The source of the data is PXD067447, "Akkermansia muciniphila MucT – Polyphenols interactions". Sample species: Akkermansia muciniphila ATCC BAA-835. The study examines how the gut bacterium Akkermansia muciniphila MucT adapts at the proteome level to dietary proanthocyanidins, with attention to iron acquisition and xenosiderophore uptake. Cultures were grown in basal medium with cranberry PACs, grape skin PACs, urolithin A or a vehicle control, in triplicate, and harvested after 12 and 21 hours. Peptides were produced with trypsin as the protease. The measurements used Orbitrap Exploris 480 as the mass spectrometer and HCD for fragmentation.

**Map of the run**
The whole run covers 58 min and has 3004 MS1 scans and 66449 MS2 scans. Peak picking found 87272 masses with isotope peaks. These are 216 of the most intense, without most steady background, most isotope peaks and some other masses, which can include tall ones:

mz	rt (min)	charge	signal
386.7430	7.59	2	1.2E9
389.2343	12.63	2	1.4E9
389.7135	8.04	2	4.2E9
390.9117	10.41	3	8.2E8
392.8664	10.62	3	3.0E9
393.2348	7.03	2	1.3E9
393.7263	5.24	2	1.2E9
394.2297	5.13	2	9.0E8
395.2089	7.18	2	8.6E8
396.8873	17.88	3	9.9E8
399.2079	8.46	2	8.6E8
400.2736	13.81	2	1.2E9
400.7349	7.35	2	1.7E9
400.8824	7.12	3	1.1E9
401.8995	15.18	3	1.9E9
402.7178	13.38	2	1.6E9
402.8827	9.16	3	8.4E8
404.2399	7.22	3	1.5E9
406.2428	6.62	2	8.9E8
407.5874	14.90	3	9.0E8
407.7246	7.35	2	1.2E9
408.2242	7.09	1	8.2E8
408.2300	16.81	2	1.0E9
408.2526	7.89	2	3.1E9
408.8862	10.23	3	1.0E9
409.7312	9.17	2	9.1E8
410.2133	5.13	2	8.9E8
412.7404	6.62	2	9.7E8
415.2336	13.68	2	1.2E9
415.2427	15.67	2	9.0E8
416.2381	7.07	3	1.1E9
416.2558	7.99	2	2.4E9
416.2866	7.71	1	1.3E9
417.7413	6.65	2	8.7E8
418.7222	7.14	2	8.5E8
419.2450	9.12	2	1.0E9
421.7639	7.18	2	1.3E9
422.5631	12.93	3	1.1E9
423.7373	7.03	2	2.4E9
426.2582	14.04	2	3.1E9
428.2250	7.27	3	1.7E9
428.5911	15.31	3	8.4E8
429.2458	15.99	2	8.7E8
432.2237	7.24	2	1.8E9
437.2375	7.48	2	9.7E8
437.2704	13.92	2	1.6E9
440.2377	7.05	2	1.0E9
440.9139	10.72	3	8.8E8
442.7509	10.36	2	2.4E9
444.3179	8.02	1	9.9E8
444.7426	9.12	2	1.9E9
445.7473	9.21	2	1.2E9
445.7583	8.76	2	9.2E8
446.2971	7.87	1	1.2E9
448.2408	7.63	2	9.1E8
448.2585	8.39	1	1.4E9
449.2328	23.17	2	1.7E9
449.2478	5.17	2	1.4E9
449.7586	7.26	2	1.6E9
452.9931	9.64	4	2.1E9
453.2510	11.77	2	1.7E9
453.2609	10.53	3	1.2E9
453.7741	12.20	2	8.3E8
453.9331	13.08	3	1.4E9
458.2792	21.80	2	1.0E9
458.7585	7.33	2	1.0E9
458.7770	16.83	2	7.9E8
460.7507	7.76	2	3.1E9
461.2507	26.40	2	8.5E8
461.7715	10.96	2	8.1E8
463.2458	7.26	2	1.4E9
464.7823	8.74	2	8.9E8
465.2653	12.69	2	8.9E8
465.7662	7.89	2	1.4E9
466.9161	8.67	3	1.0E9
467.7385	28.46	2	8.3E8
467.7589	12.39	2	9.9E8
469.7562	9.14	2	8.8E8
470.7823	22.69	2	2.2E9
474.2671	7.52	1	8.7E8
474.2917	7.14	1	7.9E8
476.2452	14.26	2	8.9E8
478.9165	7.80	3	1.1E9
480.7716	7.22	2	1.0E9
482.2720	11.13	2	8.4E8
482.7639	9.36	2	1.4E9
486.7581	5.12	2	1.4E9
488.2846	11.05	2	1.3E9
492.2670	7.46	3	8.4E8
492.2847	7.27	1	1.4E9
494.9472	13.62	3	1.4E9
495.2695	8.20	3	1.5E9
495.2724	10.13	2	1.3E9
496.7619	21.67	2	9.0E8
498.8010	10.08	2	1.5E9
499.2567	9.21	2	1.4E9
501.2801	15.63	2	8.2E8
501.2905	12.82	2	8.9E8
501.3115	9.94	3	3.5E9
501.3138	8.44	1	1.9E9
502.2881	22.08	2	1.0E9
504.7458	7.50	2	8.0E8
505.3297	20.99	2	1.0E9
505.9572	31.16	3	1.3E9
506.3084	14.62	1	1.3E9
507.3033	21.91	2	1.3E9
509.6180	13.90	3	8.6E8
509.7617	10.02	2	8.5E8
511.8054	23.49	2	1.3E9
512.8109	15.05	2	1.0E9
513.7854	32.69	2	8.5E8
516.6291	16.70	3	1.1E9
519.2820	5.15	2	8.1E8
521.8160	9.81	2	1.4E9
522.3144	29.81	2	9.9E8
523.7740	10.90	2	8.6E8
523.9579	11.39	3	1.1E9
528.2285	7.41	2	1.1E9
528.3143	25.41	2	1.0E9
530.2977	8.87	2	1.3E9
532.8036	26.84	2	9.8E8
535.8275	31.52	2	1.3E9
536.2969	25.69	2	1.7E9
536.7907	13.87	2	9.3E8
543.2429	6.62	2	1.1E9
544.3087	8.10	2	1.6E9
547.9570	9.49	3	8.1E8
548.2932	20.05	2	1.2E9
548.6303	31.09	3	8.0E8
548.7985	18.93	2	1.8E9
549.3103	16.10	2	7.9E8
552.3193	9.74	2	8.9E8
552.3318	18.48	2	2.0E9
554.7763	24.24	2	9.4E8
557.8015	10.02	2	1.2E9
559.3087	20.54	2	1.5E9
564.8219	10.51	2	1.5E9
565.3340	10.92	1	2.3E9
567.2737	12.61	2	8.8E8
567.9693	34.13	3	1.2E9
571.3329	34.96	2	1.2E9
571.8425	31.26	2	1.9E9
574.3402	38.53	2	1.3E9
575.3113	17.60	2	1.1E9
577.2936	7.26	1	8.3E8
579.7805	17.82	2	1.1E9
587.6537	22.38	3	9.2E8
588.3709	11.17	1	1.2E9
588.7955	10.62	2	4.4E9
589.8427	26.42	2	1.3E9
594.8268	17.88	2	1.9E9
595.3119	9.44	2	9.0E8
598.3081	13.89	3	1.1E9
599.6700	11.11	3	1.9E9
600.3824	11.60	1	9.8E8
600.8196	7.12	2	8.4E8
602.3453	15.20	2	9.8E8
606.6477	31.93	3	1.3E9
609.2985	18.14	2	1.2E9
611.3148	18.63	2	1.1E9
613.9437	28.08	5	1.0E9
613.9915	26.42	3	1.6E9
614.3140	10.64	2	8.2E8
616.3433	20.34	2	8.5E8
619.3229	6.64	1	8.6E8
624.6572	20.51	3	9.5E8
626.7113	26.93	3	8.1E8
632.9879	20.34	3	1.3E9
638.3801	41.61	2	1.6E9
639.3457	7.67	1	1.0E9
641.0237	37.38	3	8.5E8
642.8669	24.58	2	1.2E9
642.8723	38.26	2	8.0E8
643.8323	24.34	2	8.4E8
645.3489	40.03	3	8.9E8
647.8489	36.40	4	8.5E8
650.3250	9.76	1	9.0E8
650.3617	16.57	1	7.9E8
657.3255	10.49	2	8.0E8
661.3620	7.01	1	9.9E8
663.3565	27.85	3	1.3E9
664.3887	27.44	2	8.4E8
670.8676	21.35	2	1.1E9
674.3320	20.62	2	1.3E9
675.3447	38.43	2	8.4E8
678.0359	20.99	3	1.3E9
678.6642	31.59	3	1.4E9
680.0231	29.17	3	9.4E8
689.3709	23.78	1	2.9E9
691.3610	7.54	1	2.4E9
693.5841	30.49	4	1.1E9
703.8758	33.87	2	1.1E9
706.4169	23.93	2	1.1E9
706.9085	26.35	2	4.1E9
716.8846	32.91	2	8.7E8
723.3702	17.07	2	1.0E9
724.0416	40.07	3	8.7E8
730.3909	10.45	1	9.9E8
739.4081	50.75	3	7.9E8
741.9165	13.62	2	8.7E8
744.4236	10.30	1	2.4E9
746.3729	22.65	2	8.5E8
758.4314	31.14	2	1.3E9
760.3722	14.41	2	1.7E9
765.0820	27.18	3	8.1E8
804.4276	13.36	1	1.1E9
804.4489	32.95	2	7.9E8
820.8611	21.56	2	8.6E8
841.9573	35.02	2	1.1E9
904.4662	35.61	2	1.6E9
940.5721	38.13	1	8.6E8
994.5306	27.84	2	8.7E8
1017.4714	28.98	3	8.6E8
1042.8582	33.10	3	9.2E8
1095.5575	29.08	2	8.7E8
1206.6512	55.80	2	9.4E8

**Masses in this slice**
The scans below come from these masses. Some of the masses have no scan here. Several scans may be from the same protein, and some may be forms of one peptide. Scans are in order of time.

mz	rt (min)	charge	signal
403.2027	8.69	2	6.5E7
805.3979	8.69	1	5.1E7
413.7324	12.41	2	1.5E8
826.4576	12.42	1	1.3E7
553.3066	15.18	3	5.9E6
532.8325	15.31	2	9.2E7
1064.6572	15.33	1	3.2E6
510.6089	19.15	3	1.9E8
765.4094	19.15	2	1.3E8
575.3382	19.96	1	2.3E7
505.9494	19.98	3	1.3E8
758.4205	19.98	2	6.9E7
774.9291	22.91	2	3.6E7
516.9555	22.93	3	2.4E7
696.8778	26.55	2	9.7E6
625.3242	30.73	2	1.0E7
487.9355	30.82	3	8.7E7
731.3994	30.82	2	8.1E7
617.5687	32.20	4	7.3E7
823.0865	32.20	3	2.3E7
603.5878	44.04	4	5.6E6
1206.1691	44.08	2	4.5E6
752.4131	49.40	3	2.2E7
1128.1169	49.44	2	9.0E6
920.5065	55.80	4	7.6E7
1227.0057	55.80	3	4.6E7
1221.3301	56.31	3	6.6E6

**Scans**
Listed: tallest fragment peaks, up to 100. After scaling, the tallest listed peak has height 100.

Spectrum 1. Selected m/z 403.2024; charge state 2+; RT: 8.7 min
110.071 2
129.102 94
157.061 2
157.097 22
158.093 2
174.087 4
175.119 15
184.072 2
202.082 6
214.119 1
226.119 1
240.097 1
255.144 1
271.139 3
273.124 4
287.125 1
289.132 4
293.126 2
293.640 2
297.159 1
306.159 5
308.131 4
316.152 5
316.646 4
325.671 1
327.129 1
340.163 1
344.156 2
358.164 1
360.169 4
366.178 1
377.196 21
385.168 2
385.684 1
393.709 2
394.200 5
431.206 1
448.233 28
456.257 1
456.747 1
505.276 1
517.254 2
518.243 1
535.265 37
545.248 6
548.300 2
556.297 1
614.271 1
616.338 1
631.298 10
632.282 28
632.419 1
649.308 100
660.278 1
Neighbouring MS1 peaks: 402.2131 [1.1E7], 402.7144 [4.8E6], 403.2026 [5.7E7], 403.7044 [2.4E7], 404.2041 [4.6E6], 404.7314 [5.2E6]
Interpretation: GVNSAAMR, near certain
Ions assigned:
129.10: a2+
157.10: b2+
158.09: y1-NH3+
174.09: int. NS-CO
175.12: y1+
184.07: int. NS-H2O
202.08: int. NS
214.12: int. VN
271.14: b3+
289.13: y2-NH3+
306.16: y2+
316.15: y6-H2O++
316.65: y6-NH3++
340.16: b4-H2O+
344.16: int. NSAA
360.17: y3-NH3+
366.18: y7-NH3++
377.20: y3+
394.20: precursor-H2O++
431.21: y4-NH3+
448.23: y4+
517.25: y5-H2O+
518.24: y5-NH3+
535.27: y5+
632.28: y6-NH3+
649.31: y6+

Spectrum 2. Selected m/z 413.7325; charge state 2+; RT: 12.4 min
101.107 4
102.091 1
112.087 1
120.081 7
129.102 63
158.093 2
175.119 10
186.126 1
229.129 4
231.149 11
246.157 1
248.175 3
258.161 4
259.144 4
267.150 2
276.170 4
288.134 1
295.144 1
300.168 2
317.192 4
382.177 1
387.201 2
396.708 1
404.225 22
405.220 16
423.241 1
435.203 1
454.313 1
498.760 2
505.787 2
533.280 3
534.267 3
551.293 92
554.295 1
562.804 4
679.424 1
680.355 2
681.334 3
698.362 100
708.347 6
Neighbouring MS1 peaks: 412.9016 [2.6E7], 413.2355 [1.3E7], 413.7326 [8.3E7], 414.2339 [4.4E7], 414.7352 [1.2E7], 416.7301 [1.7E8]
Interpretation: KFFSAAR, near certain
Ions assigned:
101.11: a1+
112.09: immonium R-NH3
120.08: immonium F
158.09: y1-NH3+
175.12: y1+
229.13: y2-NH3+
246.16: y2+
248.18: a2+
258.16: b2-H2O+
259.14: b2-NH3+
267.15: int. FF-CO
276.17: b2+
295.14: int. FF
300.17: y3-NH3+
317.19: y3+
382.18: int. FFS
387.20: y4-NH3+
404.23: y4+
405.22: precursor-NH3++
423.24: b3+
533.28: y5-H2O+
534.27: y5-NH3+
551.29: y5+
680.36: y6-H2O+
681.33: y6-NH3+
698.36: y6+

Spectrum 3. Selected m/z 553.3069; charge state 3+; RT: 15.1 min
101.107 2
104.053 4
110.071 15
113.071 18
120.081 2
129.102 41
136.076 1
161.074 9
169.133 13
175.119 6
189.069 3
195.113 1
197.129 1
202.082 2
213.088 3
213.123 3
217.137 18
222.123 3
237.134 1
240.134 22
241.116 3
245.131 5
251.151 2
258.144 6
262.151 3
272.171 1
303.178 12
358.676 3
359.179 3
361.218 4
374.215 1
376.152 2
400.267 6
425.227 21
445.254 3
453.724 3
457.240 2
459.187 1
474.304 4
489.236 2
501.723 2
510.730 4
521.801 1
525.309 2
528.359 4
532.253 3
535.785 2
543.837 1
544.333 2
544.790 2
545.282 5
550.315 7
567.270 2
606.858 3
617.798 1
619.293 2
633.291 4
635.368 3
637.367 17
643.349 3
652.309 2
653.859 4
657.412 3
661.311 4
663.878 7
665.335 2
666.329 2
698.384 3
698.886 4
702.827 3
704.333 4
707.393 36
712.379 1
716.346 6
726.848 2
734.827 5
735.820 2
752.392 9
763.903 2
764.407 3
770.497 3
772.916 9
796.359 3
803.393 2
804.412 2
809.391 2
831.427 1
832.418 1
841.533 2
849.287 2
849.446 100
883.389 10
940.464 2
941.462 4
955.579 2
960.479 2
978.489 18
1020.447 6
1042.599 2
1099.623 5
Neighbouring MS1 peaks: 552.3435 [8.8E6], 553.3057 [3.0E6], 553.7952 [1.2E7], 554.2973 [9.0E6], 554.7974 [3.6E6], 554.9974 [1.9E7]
Interpretation: IMSGGLGSNALEKPRK, near certain
Ions assigned:
101.11: immonium K
104.05: immonium M
129.10: y1-H2O+
202.08: int. SGG
217.14: a2+
245.13: b2+
400.27: y3+
521.80: y9++
528.36: y4+
550.32: y10++
606.86: y11++
635.37: y12++
657.41: y5+
663.88: y13++
698.38: y14-H2O++
698.89: y14-NH3++
707.39: y14++
763.90: y15-H2O++
764.41: y15-NH3++
770.50: y6+
772.92: y15++
841.53: y7+
955.58: y8+
1042.60: y9+
1099.62: y10+
Likely also present: KEPDYLVSR, 2+, precursor 553.80. Ions: y1+ 175.12, b2+ 258.14, y2+ 262.15, y3+ 361.22, y4+ 474.30, b5+ 633.29, y5+ 637.37, y6+ 752.39, y7+ 849.45, y8+ 978.49

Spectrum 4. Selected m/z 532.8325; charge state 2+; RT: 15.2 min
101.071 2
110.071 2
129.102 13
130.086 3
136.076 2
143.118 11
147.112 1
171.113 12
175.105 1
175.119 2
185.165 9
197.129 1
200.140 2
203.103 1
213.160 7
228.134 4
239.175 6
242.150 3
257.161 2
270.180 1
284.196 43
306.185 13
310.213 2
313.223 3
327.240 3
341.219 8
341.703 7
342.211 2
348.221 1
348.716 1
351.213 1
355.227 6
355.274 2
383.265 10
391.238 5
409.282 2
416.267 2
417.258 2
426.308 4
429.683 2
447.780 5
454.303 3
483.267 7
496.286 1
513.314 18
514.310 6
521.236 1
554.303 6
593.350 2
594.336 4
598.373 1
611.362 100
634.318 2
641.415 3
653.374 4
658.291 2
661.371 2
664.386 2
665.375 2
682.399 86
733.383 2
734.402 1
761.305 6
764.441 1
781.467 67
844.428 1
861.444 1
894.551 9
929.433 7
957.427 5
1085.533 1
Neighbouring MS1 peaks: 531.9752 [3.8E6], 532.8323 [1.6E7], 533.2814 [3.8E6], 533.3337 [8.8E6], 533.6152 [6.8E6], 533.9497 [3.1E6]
Interpretation: GLIVAPPRGGK, near certain
Ions assigned:
129.10: y1-H2O+
130.09: y1-NH3+
143.12: a2+
147.11: y1+
171.11: b2+
185.17: int. IV-CO
213.16: int. IV
284.20: b3+
306.19: y6++
341.70: y7++
351.21: int. PPR
383.27: b4+
391.24: y8++
417.26: y4+
426.31: a5+
447.78: y9++
454.30: b5+
514.31: y5+
594.34: y6-NH3+
611.36: y6+
665.38: y7-NH3+
682.40: y7+
764.44: y8-NH3+
781.47: y8+
894.55: y9+

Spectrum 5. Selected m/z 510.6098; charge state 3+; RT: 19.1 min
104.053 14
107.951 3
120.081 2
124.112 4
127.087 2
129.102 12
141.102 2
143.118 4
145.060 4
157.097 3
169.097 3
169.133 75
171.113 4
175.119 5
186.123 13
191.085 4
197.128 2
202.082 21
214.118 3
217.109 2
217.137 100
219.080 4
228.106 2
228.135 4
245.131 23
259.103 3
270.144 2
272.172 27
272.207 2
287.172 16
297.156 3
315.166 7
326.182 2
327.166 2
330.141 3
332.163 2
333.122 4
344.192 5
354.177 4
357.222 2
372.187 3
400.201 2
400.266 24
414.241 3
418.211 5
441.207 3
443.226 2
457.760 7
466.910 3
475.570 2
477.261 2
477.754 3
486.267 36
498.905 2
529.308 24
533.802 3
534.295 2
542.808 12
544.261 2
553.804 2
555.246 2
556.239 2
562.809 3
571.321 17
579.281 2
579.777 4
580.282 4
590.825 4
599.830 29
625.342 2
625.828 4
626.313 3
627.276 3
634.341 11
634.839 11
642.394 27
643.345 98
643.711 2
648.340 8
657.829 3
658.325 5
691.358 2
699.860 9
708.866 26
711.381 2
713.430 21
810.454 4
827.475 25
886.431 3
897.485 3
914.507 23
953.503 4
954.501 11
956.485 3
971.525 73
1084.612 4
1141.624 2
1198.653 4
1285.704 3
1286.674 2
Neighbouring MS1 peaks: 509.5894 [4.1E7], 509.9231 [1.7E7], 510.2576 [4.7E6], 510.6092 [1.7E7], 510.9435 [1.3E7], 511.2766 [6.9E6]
Compared with scan 3, this peptide measures about 128.09 Da lighter. Recurring here: scan 3's b2+. Shifted by that mass: that scan's y3+ to 272.17 (y2+ here), y4+ to 400.27 (y3+ here), y5+ to 529.31 (y4+ here), y6+ to 642.39 (y5+ here), y7+ to 713.43 (y6+ here).
Interpretation: IMSGGLGSNALEKPR, near certain
Ions assigned:
104.05: immonium M
143.12: int. GL-CO
145.06: int. SG
171.11: int. GL
175.12: y1+
191.09: int. MS-CO
202.08: int. SN
217.14: a2+
219.08: int. MS
228.14: int. GGL
245.13: b2+
259.10: int. GSN
272.17: y2+
315.17: int. SGGL
330.14: int. GSNA
332.16: b3+
333.12: int. MSGG
357.22: y6++
372.19: int. LGSN
400.27: y3+
414.24: y7++
457.76: y8++
477.26: y9-H2O++
477.75: y9-NH3++
486.27: y9++
529.31: y4+
533.80: y10-H2O++
534.30: y10-NH3++
542.81: y10++
562.81: y11-NH3++
571.32: y11++
590.83: y12-H2O++
599.83: y12++
634.34: y13-H2O++
634.84: y13-NH3++
642.39: y5+
643.35: y13++
699.86: y14-H2O++
708.87: y14++
713.43: y6+
810.45: y7-NH3+
827.48: y7+
897.49: y8-NH3+
914.51: y8+
954.50: y9-NH3+
971.53: y9+
1084.61: y10+
1141.62: y11+
1198.65: y12+

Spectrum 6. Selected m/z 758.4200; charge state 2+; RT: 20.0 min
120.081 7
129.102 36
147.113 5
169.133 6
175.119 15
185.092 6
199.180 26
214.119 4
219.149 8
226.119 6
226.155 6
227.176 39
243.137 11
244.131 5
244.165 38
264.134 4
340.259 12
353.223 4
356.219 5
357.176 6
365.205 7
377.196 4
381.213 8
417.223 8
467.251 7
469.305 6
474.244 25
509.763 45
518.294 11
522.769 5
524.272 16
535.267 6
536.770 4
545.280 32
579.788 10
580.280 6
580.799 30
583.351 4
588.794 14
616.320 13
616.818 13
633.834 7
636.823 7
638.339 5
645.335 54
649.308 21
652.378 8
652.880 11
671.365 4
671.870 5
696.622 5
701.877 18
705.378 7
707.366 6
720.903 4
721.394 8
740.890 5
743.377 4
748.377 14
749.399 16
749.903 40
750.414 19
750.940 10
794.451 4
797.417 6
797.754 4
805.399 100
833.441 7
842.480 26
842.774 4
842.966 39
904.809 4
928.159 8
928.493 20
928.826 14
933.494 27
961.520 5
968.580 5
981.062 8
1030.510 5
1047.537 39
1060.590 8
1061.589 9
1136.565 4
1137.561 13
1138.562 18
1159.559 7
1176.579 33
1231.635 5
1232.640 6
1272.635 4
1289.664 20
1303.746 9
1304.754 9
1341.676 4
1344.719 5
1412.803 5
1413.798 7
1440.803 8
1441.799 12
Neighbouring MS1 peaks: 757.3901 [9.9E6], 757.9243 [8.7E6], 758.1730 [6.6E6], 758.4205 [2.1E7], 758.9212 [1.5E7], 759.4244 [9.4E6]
Relative to scan 1, the neutral mass is about 710.44 Da heavier. Shared peaks include that scan's y1+, y3+, y5+ and y6+.
Interpretation: LLLENKGVNSAAMR, near certain
Ions assigned:
175.12: y1+
199.18: a2+
214.12: int. VN
227.18: b2+
340.26: b3+
356.22: int. LLE
357.18: int. LEN
377.20: y3+
467.25: y9++
469.31: b4+
524.27: y10++
535.27: y5+
579.79: y11-H2O++
580.28: y11-NH3++
583.35: b5+
588.79: y11++
636.82: y12-NH3++
645.34: y12++
649.31: y6+
671.37: b13++
671.87: b13++ M+1
701.88: y13++
748.38: y7+
749.90: precursor-NH3++
805.40: y8+
933.49: y9+
1030.51: y10-NH3+
1047.54: y10+
1159.56: y11-NH3+
1176.58: y11+
1272.64: y12-NH3+
1289.66: y12+
Likely also present: RHAPATAQNAAAAIPSPVPATRPAQAPAVPK, 4+, precursor 757.67. Ions: y1+ 147.11, y2+ 244.17, b3+ 365.21, b7+ 705.38, b8+ 833.44, b13+ 1231.64, y13+ 1303.75, b14+ 1344.72

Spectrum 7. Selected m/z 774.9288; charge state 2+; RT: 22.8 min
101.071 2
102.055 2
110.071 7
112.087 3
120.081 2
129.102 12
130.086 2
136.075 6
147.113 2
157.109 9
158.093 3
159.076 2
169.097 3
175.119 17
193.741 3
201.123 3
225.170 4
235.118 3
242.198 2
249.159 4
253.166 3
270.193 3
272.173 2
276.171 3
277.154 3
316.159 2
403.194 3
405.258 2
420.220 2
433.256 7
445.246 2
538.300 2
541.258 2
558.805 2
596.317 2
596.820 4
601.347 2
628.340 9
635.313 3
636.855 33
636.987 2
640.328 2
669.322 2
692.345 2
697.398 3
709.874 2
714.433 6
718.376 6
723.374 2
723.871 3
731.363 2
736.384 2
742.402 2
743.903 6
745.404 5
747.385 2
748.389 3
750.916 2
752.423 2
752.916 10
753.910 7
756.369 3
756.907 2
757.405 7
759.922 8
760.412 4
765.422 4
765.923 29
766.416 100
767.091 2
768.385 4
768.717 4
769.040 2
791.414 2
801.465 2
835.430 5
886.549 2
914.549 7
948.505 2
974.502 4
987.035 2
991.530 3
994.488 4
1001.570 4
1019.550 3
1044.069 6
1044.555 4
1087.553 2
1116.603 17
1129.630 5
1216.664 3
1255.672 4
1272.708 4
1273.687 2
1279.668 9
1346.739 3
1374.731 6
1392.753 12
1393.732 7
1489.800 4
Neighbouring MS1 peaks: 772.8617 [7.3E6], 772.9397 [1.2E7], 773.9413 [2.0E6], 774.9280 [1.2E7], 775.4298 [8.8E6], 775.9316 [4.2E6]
Interpretation: RIYPAISLSQSGTR, near certain
Ions assigned:
101.07: immonium Q
112.09: immonium R-NH3
136.08: immonium Y
157.11: y1-H2O+
158.09: y1-NH3+
159.08: int. GT
169.10: int. PA
175.12: y1+
201.12: int. IS
242.20: a2+
249.16: int. IY-CO
253.17: b2-NH3+
270.19: b2+
276.17: y2+
277.15: int. IY
316.16: y3-NH3+
403.19: y4-NH3+
405.26: a3+
420.22: y4+
433.26: b3+
445.25: int. IYPA
558.81: y11++
601.35: b5+
628.34: b12-H2O++
635.31: y6+
640.33: y12++
697.40: b6-NH3+
714.43: b6+
731.36: y7-NH3+
748.39: y7+
765.92: precursor-H2O++
766.42: precursor-NH3++
801.47: b7+
835.43: y8+
886.55: a8+
914.55: b8+
948.51: y9+
1001.57: b9+
1019.55: y10+
1116.60: y11+
1129.63: b10+
1216.66: b11+
1255.67: b12-H2O+
1273.69: b12+
1279.67: y12+
1346.74: a13+
1374.73: b13+
1392.75: y13+

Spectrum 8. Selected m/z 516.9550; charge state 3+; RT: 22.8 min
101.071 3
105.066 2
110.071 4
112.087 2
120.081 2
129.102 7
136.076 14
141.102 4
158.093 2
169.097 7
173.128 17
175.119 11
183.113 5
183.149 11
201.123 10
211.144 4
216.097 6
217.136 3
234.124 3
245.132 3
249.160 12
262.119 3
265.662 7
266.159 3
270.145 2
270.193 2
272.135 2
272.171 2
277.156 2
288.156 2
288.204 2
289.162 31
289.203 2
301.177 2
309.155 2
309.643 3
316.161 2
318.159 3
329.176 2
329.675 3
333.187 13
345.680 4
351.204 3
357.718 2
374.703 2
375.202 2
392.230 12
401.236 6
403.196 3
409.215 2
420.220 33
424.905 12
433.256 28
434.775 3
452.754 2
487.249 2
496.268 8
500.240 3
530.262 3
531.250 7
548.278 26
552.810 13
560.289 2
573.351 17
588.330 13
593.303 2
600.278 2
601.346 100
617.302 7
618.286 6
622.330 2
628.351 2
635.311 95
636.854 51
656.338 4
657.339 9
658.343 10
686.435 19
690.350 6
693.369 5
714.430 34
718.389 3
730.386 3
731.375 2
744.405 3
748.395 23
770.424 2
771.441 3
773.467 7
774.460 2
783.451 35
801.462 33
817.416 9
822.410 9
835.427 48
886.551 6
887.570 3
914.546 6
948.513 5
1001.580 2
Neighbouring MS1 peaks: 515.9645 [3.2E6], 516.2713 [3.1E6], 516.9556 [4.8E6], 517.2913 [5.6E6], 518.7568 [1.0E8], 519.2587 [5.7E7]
Same neutral mass as scan 7, in a different charge state and at about the same time. Shared peaks include scan 7's b8+, b9+, y1+, y4+, y6+, y7+, y8+ and y9+.
Interpretation: RIYPAISLSQSGTR, near certain
Ions assigned:
101.07: immonium Q
112.09: immonium R-NH3
136.08: immonium Y
141.10: int. PA-CO
158.09: y1-NH3+
169.10: int. PA
173.13: int. IS-CO
175.12: y1+
183.11: int. IS-H2O
201.12: int. IS
216.10: int. SQ
249.16: int. IY-CO
270.15: int. SLS-H2O
270.19: b2+
277.16: int. IY
288.16: int. SLS
301.18: b5++
309.16: y6-H2O++
309.64: y6-NH3++
316.16: y3-NH3+
318.16: y6++
333.19: y3+
357.72: b6++
374.70: y7++
392.23: b7-H2O++
401.24: b7++
403.20: y4-NH3+
409.22: y8-H2O++
420.22: y4+
433.26: b3+
531.25: y5-NH3+
548.28: y5+
573.35: a5+
601.35: b5+
617.30: y6-H2O+
618.29: y6-NH3+
635.31: y6+
686.44: a6+
714.43: b6+
730.39: y7-H2O+
731.38: y7-NH3+
748.40: y7+
773.47: a7+
783.45: b7-H2O+
801.46: b7+
817.42: y8-H2O+
835.43: y8+
886.55: a8+
914.55: b8+
948.51: y9+
1001.58: b9+

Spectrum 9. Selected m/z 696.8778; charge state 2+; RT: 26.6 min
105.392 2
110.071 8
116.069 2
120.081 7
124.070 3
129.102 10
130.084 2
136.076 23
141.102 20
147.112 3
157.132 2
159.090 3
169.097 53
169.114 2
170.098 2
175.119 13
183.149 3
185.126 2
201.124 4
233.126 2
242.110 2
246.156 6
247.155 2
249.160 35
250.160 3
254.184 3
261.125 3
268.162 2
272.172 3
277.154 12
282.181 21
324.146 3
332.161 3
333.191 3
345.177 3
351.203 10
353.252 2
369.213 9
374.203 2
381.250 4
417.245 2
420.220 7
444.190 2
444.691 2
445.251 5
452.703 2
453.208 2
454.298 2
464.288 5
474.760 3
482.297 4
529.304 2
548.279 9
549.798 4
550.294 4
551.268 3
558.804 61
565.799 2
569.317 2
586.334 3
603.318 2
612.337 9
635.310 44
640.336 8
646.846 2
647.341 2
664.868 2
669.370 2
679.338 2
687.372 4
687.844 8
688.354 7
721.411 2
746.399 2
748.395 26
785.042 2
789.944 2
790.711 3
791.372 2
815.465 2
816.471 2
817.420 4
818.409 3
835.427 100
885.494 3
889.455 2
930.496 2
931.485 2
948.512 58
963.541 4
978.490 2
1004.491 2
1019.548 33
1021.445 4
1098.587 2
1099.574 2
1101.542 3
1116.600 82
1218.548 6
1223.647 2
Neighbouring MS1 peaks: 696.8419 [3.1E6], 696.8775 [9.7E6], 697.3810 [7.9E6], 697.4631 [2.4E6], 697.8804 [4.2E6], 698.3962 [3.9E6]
Compared with scan 7, this peptide measures about 156.10 Da lighter. Recurring here: that scan's y6+, y7+, y8+, y9+, y10+, y11+, y11++ and y12++. Shifted by that mass: scan 7's b3+ to 277.15 (b2+ here).
Interpretation: IYPAISLSQSGTR, near certain
Ions assigned:
136.08: immonium Y
141.10: int. PA-CO
169.10: int. PA
170.10: int. PA M+1
175.12: y1+
201.12: int. IS
249.16: a2+
261.13: int. YP
277.15: b2+
282.18: int. PAI
332.16: int. YPA
333.19: y3+
369.21: int. PAIS
374.20: b3+
420.22: y4+
474.76: y9++
482.30: int. PAISL
548.28: y5+
549.80: y11-H2O++
550.29: y11-NH3++
558.80: y11++
635.31: y6+
640.34: y12++
748.40: y7+
817.42: y8-H2O+
835.43: y8+
930.50: y9-H2O+
931.49: y9-NH3+
948.51: y9+
1019.55: y10+
1098.59: y11-H2O+
1099.57: b11-H2O+
1116.60: y11+

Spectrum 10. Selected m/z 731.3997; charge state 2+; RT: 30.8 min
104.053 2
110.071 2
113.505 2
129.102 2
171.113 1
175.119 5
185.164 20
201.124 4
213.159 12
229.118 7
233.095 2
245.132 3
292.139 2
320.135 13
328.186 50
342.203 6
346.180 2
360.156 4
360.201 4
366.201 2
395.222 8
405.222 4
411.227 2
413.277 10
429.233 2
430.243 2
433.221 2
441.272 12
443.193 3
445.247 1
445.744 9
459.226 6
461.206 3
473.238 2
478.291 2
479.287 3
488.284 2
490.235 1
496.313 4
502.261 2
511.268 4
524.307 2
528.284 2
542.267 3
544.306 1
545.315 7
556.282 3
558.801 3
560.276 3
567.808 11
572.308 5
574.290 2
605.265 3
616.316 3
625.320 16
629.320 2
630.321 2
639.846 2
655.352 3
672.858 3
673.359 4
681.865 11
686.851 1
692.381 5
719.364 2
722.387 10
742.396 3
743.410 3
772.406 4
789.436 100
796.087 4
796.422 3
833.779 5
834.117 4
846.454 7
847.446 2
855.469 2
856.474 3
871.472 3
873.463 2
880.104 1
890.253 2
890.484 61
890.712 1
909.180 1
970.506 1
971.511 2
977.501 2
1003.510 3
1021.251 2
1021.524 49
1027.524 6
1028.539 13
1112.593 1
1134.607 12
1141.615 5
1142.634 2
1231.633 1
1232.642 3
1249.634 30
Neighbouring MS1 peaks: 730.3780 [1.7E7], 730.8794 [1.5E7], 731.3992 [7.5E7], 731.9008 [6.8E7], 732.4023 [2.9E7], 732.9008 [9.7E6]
Interpretation: VLDLMTPFGKGQR, near certain
Ions assigned:
104.05: immonium M
175.12: y1+
185.16: a2+
201.12: int. LD-CO
213.16: b2+
229.12: int. LD
233.10: int. MT
245.13: int. LM
328.19: b3+
342.20: int. LDL
346.18: int. LMT
360.16: int. DLM
360.20: y3+
395.22: y7++
413.28: a4+
430.24: int. PFGK
441.27: b4+
445.74: y8++
461.21: int. DLMT
502.26: y9-H2O++
511.27: y9++
528.28: y5-NH3+
545.32: y5+
558.80: y10-H2O++
567.81: y10++
572.31: b5+
616.32: y11-H2O++
625.32: y11++
655.35: b6-H2O+
672.86: y12-H2O++
673.36: b6+
681.87: y12++
692.38: y6+
722.39: precursor-H2O++
772.41: y7-NH3+
789.44: y7+
873.46: y8-NH3+
890.48: y8+
1003.51: y9-H2O+
1021.52: y9+
1134.61: y10+
1141.62: b11-H2O+
1231.63: y11-H2O+
1249.63: y11+

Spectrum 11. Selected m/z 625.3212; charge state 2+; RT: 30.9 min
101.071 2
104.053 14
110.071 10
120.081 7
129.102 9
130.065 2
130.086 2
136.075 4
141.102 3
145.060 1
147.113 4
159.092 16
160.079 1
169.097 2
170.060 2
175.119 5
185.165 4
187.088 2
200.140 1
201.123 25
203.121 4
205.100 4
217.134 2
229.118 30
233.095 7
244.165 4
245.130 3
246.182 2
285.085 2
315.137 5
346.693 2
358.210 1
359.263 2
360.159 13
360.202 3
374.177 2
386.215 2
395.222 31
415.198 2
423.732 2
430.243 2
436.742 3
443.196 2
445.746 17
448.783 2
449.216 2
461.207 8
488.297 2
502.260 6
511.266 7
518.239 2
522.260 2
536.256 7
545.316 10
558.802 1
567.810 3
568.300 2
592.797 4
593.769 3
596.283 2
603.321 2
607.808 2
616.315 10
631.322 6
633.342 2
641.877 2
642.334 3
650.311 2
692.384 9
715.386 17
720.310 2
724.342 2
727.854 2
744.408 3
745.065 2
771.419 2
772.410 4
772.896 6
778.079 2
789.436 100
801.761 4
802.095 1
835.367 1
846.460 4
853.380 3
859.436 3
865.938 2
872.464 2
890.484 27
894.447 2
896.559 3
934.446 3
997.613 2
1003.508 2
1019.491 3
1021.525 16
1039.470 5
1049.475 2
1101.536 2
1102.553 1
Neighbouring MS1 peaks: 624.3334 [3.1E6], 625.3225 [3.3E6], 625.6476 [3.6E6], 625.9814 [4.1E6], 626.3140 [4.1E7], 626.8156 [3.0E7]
Against scan 10, this peptide measures about 212.16 Da lighter. Recurring here: that scan's y6+, y7+, y7++, y8+, y8++, y9+, y9++ and y10++. Shifted by that mass: that scan's b4+ to 229.12 (b2+ here), b5+ to 360.16 (b3+ here), b6+ to 461.21 (b4+ here).
Interpretation: DLMTPFGKGQR, near certain
Ions assigned:
101.07: immonium Q
104.05: immonium M
120.08: immonium F
175.12: y1+
201.12: a2+
205.10: int. MT-CO
229.12: b2+
233.10: int. MT
245.13: int. LM
346.69: y6++
360.16: b3+
360.20: y3+
395.22: y7++
430.24: int. PFGK
436.74: y8-H2O++
443.20: b4-H2O+
445.75: y8++
461.21: b4+
488.30: y4+
502.26: y9-H2O++
511.27: y9++
545.32: y5+
558.80: y10-H2O++
567.81: y10++
616.32: precursor-H2O++
692.38: y6+
772.41: y7-NH3+
789.44: y7+
890.48: y8+
1003.51: y9-H2O+
1021.53: y9+

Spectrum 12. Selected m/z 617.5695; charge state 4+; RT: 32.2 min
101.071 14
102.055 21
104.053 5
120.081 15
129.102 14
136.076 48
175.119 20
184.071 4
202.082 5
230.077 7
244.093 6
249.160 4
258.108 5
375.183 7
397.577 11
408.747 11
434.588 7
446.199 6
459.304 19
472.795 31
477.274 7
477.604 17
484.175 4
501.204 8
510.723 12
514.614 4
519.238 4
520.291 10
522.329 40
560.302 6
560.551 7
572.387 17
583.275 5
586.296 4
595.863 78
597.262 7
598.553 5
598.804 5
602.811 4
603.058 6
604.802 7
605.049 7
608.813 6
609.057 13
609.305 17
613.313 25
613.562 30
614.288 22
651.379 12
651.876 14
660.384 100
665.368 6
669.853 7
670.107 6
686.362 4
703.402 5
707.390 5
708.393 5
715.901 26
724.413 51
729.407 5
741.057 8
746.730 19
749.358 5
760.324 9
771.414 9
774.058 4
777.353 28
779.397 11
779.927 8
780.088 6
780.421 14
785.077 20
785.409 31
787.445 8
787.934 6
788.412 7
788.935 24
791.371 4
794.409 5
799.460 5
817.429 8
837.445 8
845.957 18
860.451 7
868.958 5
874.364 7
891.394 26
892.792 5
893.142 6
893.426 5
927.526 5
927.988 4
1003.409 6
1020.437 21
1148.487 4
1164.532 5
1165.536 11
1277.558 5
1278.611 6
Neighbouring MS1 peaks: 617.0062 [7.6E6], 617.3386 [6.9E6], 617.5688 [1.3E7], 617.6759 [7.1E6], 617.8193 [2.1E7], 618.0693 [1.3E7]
Interpretation: NDDRLYNEQEFVKIMQLRR, near certain
Ions assigned:
101.07: immonium Q
102.06: immonium E
104.05: immonium M
120.08: immonium F
136.08: immonium Y
175.12: y1+
202.08: a2+
230.08: b2+
244.09: int. NE
258.11: int. EQ
397.58: y9+++
408.75: y6++
446.20: b7++
472.80: y7++
484.18: b4-NH3+
501.20: b4+
510.72: b8++
522.33: y8++
560.30: y17++++
560.55: y17++++ M+1
586.30: a5+
595.86: y9++
597.26: b5-NH3+
613.31: precursor-NH3++++
613.56: precursor-NH3++++ M+1
614.29: b5+
651.38: y10-H2O++
651.88: y10-NH3++
660.38: y10++
703.40: y5+
708.39: y16+++
715.90: y11-NH3++
724.41: y11++
746.73: y17+++
749.36: a6+
760.32: b6-NH3+
777.35: b6+
779.93: y12-H2O++
780.42: y12-NH3++
785.08: y18+++
785.41: y18+++ M+1
788.94: y12++
799.46: y6-NH3+
837.45: y13-NH3++
845.96: y13++
874.36: b7-NH3+
891.39: b7+
1003.41: b8-NH3+
1020.44: b8+
1148.49: b9+

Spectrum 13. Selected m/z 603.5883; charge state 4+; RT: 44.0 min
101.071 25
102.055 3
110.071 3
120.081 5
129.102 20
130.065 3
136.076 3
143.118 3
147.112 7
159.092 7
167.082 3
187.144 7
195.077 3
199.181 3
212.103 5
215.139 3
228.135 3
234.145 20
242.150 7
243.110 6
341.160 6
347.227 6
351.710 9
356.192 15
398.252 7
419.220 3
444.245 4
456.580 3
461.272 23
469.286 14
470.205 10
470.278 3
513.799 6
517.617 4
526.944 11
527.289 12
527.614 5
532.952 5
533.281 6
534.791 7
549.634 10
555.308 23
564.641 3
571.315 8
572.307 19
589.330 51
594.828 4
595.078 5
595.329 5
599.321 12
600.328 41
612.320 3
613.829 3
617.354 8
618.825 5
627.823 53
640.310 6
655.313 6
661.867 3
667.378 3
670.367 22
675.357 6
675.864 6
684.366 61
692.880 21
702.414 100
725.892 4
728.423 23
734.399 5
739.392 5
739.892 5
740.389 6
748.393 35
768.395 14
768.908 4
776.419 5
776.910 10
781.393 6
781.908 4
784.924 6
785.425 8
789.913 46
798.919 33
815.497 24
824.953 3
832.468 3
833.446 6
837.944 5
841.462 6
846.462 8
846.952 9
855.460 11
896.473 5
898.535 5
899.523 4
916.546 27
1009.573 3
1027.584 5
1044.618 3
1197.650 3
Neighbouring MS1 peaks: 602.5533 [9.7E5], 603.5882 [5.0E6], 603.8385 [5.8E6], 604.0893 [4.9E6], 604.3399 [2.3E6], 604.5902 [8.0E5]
Interpretation: RQLAMKPGWEGLQTLLQNISK, near certain
Ions assigned:
101.07: immonium Q
102.06: immonium E
129.10: y1-H2O+
147.11: y1+
159.09: immonium W
187.14: int. TL-CO
215.14: int. TL
228.14: int. NI
234.15: y2+
242.15: int. QL
243.11: int. QN
341.16: int. PGW
347.23: y3+
351.71: y6++
356.19: int. LQN
398.25: b3+
444.25: y4-NH3+
456.58: b12+++
461.27: y4+
469.29: b4+
470.21: int. PGWE
513.80: y9-H2O++
532.95: b14+++
534.79: b9++
571.32: y5-H2O+
572.31: y5-NH3+
589.33: y5+
600.33: b5+
627.82: b11++
640.31: int. PGWEGL
675.36: b12-H2O++
675.86: b12-H2O++ M+1
684.37: b12++
702.41: y6+
728.42: b6+
739.39: b13-H2O++
739.89: b13-H2O++ M+1
740.39: b13-H2O++ M+2
748.39: b13++
784.92: y14-H2O++
785.43: y14-H2O++ M+1
789.91: b14-H2O++
798.92: b14++
815.50: y7+
833.45: y15-H2O++
846.46: b15-H2O++
846.95: b15-NH3++
855.46: b15++
898.54: y8-H2O+
899.52: y8-NH3+
916.55: y8+
1027.58: y9-NH3+

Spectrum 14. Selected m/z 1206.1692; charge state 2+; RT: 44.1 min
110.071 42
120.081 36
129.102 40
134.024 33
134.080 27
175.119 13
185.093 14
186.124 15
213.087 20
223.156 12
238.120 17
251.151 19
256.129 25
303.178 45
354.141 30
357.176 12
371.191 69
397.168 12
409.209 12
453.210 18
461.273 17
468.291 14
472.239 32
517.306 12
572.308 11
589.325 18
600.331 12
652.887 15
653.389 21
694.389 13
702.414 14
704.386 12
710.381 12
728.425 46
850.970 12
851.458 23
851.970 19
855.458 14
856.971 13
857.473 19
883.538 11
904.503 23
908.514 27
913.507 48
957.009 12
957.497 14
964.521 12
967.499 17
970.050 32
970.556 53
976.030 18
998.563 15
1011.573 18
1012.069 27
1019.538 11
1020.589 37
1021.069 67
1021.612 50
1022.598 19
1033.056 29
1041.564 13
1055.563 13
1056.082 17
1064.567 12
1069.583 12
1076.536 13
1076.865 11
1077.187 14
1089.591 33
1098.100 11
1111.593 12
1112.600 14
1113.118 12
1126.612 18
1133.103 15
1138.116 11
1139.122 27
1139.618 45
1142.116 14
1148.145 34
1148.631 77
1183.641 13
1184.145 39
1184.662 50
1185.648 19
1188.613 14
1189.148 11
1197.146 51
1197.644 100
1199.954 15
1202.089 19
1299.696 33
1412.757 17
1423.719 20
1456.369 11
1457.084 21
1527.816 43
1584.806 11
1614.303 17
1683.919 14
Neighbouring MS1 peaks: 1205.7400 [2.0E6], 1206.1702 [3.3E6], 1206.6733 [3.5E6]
The same neutral mass as scan 13, in a different charge state and at about the same time. The peaks in common include scan 13's b5+, b6+, b15++, y4+, y5+ and y6+.
Interpretation: RQLAMKPGWEGLQTLLQNISK, very likely
Ions assigned:
129.10: y1-H2O+
461.27: y4+
572.31: y5-NH3+
589.33: y5+
600.33: b5+
702.41: y6+
728.43: b6+
855.46: b15++
976.03: b17++
1033.06: b18++
1055.56: y19-NH3++
1089.59: b19++
1133.10: b20++
1197.15: precursor-H2O++
1197.64: b10+
1683.92: y15+
Likely also present: TPRLPETLLYDLDGKLITPSAP, 2+, precursor 1205.67. Ions: y4+ 371.19, b4+ 468.29, y5+ 472.24, b6+ 694.39, b9+ 1021.61, b10+ 1184.66, b11+ 1299.70, b13+ 1527.82

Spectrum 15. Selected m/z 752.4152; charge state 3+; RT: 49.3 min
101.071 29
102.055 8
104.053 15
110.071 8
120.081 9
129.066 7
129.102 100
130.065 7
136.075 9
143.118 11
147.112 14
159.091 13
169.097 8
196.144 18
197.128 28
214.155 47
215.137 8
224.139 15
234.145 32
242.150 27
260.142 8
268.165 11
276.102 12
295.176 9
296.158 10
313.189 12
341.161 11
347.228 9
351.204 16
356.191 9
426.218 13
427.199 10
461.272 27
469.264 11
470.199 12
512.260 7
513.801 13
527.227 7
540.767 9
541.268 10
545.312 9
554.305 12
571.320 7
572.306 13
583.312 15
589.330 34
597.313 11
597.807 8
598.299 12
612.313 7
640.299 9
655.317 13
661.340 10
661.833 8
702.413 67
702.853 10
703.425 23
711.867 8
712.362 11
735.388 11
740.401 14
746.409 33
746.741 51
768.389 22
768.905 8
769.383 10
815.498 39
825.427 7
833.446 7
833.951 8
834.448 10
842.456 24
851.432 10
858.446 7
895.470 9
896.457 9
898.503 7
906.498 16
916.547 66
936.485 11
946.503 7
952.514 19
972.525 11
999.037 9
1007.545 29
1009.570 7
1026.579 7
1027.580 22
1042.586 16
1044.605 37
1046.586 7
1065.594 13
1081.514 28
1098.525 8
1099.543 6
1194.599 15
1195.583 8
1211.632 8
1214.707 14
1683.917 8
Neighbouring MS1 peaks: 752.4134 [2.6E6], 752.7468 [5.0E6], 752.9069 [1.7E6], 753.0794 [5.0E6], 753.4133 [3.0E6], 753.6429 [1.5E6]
Relative to scan 14, the neutral mass is about 156.10 Da lighter. Shared peaks include that scan's y4+, y5+, y6+ and y15+.
Interpretation: QLAMKPGWEGLQTLLQNISK, near certain
Ions assigned:
101.07: a1+
102.06: immonium E
104.05: immonium M
129.10: y1-H2O+
147.11: y1+
159.09: immonium W
197.13: int. TL-H2O
214.16: a2+
215.14: int. TL
224.14: b2-H2O+
234.15: y2+
242.15: b2+
260.14: int. MK
295.18: b3-H2O+
296.16: b3-NH3+
313.19: b3+
341.16: int. PGW
347.23: y3+
356.19: int. LQN
426.22: b4-H2O+
427.20: b4-NH3+
461.27: y4+
470.20: int. PGWE
512.26: b9-H2O++
513.80: y9-H2O++
527.23: int. PGWEG
540.77: b10-H2O++
541.27: b10-H2O++ M+1
554.31: b5-H2O+
571.32: y5-H2O+
572.31: y5-NH3+
589.33: y5+
597.31: b11-H2O++
597.81: b11-NH3++
661.34: b12-H2O++
661.83: b12-NH3++
702.41: y6+
711.87: b13-H2O++
712.36: b13-NH3++
746.41: precursor-H2O+++
746.74: precursor-NH3+++
768.91: b14-NH3++
815.50: y7+
833.45: y15-H2O++
833.95: b15++
834.45: b15++ M+1
842.46: y15++
906.50: y16++
916.55: y8+
999.04: y18-NH3++
1007.55: y18++
1027.58: y9-NH3+
1044.61: y9+
1081.51: b10-NH3+
1194.60: b11-NH3+
1211.63: b11+
1214.71: y11+
1683.92: y15+

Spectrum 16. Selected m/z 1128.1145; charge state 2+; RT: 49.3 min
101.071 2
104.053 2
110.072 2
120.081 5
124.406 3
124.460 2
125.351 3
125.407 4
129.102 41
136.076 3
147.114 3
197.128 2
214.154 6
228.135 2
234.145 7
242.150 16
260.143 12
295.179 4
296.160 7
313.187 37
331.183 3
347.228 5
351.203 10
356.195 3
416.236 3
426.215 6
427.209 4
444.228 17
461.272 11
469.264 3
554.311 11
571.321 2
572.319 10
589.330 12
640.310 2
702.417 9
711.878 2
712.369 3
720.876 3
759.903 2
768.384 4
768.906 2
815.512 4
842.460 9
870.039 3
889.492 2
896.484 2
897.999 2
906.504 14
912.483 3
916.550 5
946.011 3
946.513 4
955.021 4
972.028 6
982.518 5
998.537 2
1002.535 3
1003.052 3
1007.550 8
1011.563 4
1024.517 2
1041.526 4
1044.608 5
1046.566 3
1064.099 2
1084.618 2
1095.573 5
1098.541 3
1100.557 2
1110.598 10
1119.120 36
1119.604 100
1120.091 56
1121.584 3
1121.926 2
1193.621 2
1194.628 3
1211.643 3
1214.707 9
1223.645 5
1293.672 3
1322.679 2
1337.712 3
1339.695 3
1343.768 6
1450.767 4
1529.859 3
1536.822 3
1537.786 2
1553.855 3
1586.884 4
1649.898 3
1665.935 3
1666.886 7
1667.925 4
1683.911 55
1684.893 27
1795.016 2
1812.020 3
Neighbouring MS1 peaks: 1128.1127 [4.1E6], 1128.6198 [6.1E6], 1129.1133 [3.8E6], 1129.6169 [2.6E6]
The same neutral mass as scan 15, at another charge and at about the same time. Shared peaks include scan 15's y7+, y8+, y9+, y11+, y15+, y15++, y16++ and y18++.
Interpretation: QLAMKPGWEGLQTLLQNISK, near certain
Ions assigned:
101.07: a1+
104.05: immonium M
129.10: y1-H2O+
147.11: y1+
214.15: a2+
228.14: int. NI
234.15: y2+
242.15: b2+
260.14: int. MK
295.18: b3-H2O+
296.16: b3-NH3+
313.19: b3+
331.18: int. AMK
347.23: y3+
356.20: int. LQN
416.24: a4+
426.22: b4-H2O+
427.21: b4-NH3+
444.23: b4+
461.27: y4+
554.31: b5-H2O+
571.32: y5-H2O+
572.32: b5+
589.33: y5+
640.31: int. PGWEGL
702.42: y6+
712.37: b13-NH3++
720.88: b13++
768.91: b14-NH3++
815.51: y7+
842.46: y15++
898.00: b16++
906.50: y16++
912.48: b8+
916.55: y8+
946.01: b17-H2O++
946.51: b17-H2O++ M+1
955.02: b17++
972.03: y17++
998.54: y18-H2O++
1002.54: b18-H2O++
1003.05: b18-NH3++
1007.55: y18++
1011.56: b18++
1041.53: b9+
1044.61: y9+
1046.57: b19-NH3++
1064.10: y19++
1098.54: b10+
1119.12: precursor-H2O++
1119.60: precursor-NH3++
1193.62: b11-H2O+
1194.63: b11-H2O+ M+1
1211.64: b11+
1214.71: y11+
1322.68: b12-NH3+
1339.70: b12+
1343.77: y12+
1529.86: y13+
1586.88: y14+
1649.90: b15-NH3+
1666.89: b15+
1683.91: y15+
1812.02: y16+

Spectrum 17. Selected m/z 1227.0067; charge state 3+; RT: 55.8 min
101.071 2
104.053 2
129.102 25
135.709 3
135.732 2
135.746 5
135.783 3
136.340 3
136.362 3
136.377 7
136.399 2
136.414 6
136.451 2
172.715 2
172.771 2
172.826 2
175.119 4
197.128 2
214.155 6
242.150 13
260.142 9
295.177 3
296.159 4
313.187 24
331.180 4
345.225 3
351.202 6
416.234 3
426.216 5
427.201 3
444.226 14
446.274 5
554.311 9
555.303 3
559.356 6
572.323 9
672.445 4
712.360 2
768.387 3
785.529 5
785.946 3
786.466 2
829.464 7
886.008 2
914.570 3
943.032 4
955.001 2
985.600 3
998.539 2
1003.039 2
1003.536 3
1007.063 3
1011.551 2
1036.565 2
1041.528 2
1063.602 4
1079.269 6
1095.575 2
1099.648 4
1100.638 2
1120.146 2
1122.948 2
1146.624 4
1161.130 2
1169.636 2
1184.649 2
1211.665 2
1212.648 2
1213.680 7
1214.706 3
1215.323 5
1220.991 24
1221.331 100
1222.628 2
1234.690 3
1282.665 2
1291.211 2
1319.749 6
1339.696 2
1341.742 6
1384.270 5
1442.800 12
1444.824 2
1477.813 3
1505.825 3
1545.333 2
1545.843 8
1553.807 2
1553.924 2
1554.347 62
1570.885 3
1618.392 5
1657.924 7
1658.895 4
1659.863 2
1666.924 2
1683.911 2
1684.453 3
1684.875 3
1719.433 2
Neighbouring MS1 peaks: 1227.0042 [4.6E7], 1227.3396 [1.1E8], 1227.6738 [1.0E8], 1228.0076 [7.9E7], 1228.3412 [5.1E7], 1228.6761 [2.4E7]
Against scan 15, this peptide measures about 1423.77 Da heavier. Shared peaks include that scan's b2+ and b3+. Shifted by that mass, divided by the ion's charge: scan 15's y1+ to 1570.89 (y14+ here), y2+ to 1657.92 (y15+ here), y15++ to 1554.35 (y28++ here), y16++ to 1618.39 (y29++ here), y18++ to 1719.43 (y31++ here).
Interpretation: QLAMKPGWEGLQTLLQNISKTQNNAELLLTGLR, near certain
Ions assigned:
101.07: a1+
104.05: immonium M
175.12: y1+
214.16: a2+
242.15: b2+
260.14: int. MK
295.18: b3-H2O+
296.16: b3-NH3+
313.19: b3+
331.18: int. AMK
345.23: y3+
416.23: a4+
426.22: b4-H2O+
427.20: b4-NH3+
444.23: b4+
446.27: y4+
554.31: b5-H2O+
555.30: b5-NH3+
559.36: y5+
572.32: b5+
672.45: y6+
712.36: b13-NH3++
785.53: y7+
785.95: y14++
829.46: y15++
886.01: y16++
914.57: y8+
943.03: y17++
955.00: b17++
985.60: y9+
998.54: y18-NH3++
1003.04: b18-NH3++
1003.54: b18-NH3++ M+1
1007.06: y18++
1011.55: b18++
1041.53: b9+
1063.60: y19++
1099.65: y10+
1120.15: y20++
1122.95: y30+++
1146.62: y31+++
1161.13: b21-NH3++
1169.64: b21++
1213.68: y11+
1220.99: precursor-H2O+++
1221.33: precursor-NH3+++
1234.69: y22++
1319.75: y24++
1339.70: b12+
1341.74: y12+
1384.27: y25++
1442.80: y13+
1505.83: y27++
1545.33: y28-H2O++
1545.84: y28-NH3++
1553.81: b14+
1554.35: y28++
1570.89: y14+
1618.39: y29++
1657.92: y15+
1658.90: b30-H2O++
1666.92: b15+
1683.91: y30++
1719.43: y31++

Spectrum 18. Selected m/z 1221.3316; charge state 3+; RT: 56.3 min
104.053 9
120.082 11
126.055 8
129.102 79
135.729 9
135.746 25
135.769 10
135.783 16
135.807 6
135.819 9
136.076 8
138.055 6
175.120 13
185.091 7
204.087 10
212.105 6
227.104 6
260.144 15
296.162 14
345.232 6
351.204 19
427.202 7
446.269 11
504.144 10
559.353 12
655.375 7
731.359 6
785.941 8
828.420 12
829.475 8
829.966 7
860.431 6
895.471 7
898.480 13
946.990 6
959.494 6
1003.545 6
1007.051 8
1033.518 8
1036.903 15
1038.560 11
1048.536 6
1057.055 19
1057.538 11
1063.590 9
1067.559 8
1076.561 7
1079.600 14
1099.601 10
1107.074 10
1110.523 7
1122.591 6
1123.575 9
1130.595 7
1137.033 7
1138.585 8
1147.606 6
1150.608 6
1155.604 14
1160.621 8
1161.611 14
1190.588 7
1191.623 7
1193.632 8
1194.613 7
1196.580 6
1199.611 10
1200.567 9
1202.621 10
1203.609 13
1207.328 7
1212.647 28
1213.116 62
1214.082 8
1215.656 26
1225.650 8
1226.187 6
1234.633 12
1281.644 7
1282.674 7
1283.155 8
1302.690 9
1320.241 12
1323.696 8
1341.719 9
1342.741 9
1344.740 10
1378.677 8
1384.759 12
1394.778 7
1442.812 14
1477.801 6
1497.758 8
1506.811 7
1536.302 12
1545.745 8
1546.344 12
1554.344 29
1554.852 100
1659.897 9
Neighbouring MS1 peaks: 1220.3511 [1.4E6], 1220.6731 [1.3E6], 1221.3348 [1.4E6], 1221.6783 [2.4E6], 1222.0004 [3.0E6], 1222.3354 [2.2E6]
Relative to scan 17, this peptide measures about 17.03 Da lighter. The peaks in common include scan 17's y4+, y5+, y13+, y14++, y15++, y18++, y19++ and y28++. Shifted by that mass: that scan's b3+ to 296.16, b4+ to 427.20.
Interpretation: [-17.0265]-QLAMKPGWEGLQTLLQNISKTQNNAELLLTGLR, very likely
Ions assigned:
104.05: immonium M
175.12: y1+
296.16: b3+
427.20: b4+
446.27: y4+
559.35: y5+
785.94: y14++
829.48: y15++
1007.05: y18++
1063.59: y19++
1194.61: b11+
1215.66: precursor-NH3+++
1226.19: y22-NH3++
1442.81: y13+
1554.34: y28++
1554.85: y28++ M+1

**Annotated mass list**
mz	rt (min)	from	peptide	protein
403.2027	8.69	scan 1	GVNSAAMR	rho
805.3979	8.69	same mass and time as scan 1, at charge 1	GVNSAAMR	rho
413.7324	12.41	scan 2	KFFSAAR	rho
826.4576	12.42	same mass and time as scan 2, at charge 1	KFFSAAR	rho
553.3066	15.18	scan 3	IMSGGLGSNALEKPRK	rho
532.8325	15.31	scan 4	GLIVAPPRGGK	rho
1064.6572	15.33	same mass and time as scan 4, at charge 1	GLIVAPPRGGK	rho
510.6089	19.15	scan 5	IMSGGLGSNALEKPR	rho
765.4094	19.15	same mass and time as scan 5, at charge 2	IMSGGLGSNALEKPR	rho
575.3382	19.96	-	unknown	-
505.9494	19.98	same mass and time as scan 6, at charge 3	LLLENKGVNSAAMR	rho
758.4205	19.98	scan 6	LLLENKGVNSAAMR	rho
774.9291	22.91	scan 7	RIYPAISLSQSGTR	rho
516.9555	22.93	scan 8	RIYPAISLSQSGTR	rho
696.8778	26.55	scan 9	IYPAISLSQSGTR	rho
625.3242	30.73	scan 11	DLMTPFGKGQR	rho
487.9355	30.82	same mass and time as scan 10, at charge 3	VLDLMTPFGKGQR	rho
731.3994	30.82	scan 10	VLDLMTPFGKGQR	rho
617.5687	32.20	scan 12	NDDRLYNEQEFVKIMQLRR	rho
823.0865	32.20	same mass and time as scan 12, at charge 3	NDDRLYNEQEFVKIMQLRR	rho
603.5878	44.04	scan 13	RQLAMKPGWEGLQTLLQNISK	rho
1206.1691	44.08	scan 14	RQLAMKPGWEGLQTLLQNISK	rho
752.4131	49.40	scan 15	QLAMKPGWEGLQTLLQNISK	rho
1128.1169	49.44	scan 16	QLAMKPGWEGLQTLLQNISK	rho
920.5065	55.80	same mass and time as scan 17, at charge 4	QLAMKPGWEGLQTLLQNISKTQNNAELLLTGLR	rho
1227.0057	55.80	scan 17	QLAMKPGWEGLQTLLQNISKTQNNAELLLTGLR	rho
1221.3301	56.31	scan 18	[-17.0265]-QLAMKPGWEGLQTLLQNISKTQNNAELLLTGLR	rho

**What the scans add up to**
- Scans 1, 2, 3, 4, 5, 6, 7, 8, 9, 10, 11, 12, 13, 14, 15, 16, 17 and 18: 14 peptides of Transcription termination factor Rho (rho, B2UR37). These scans cover residues 204-241, 340-361 and 409-474 of its 474 residues.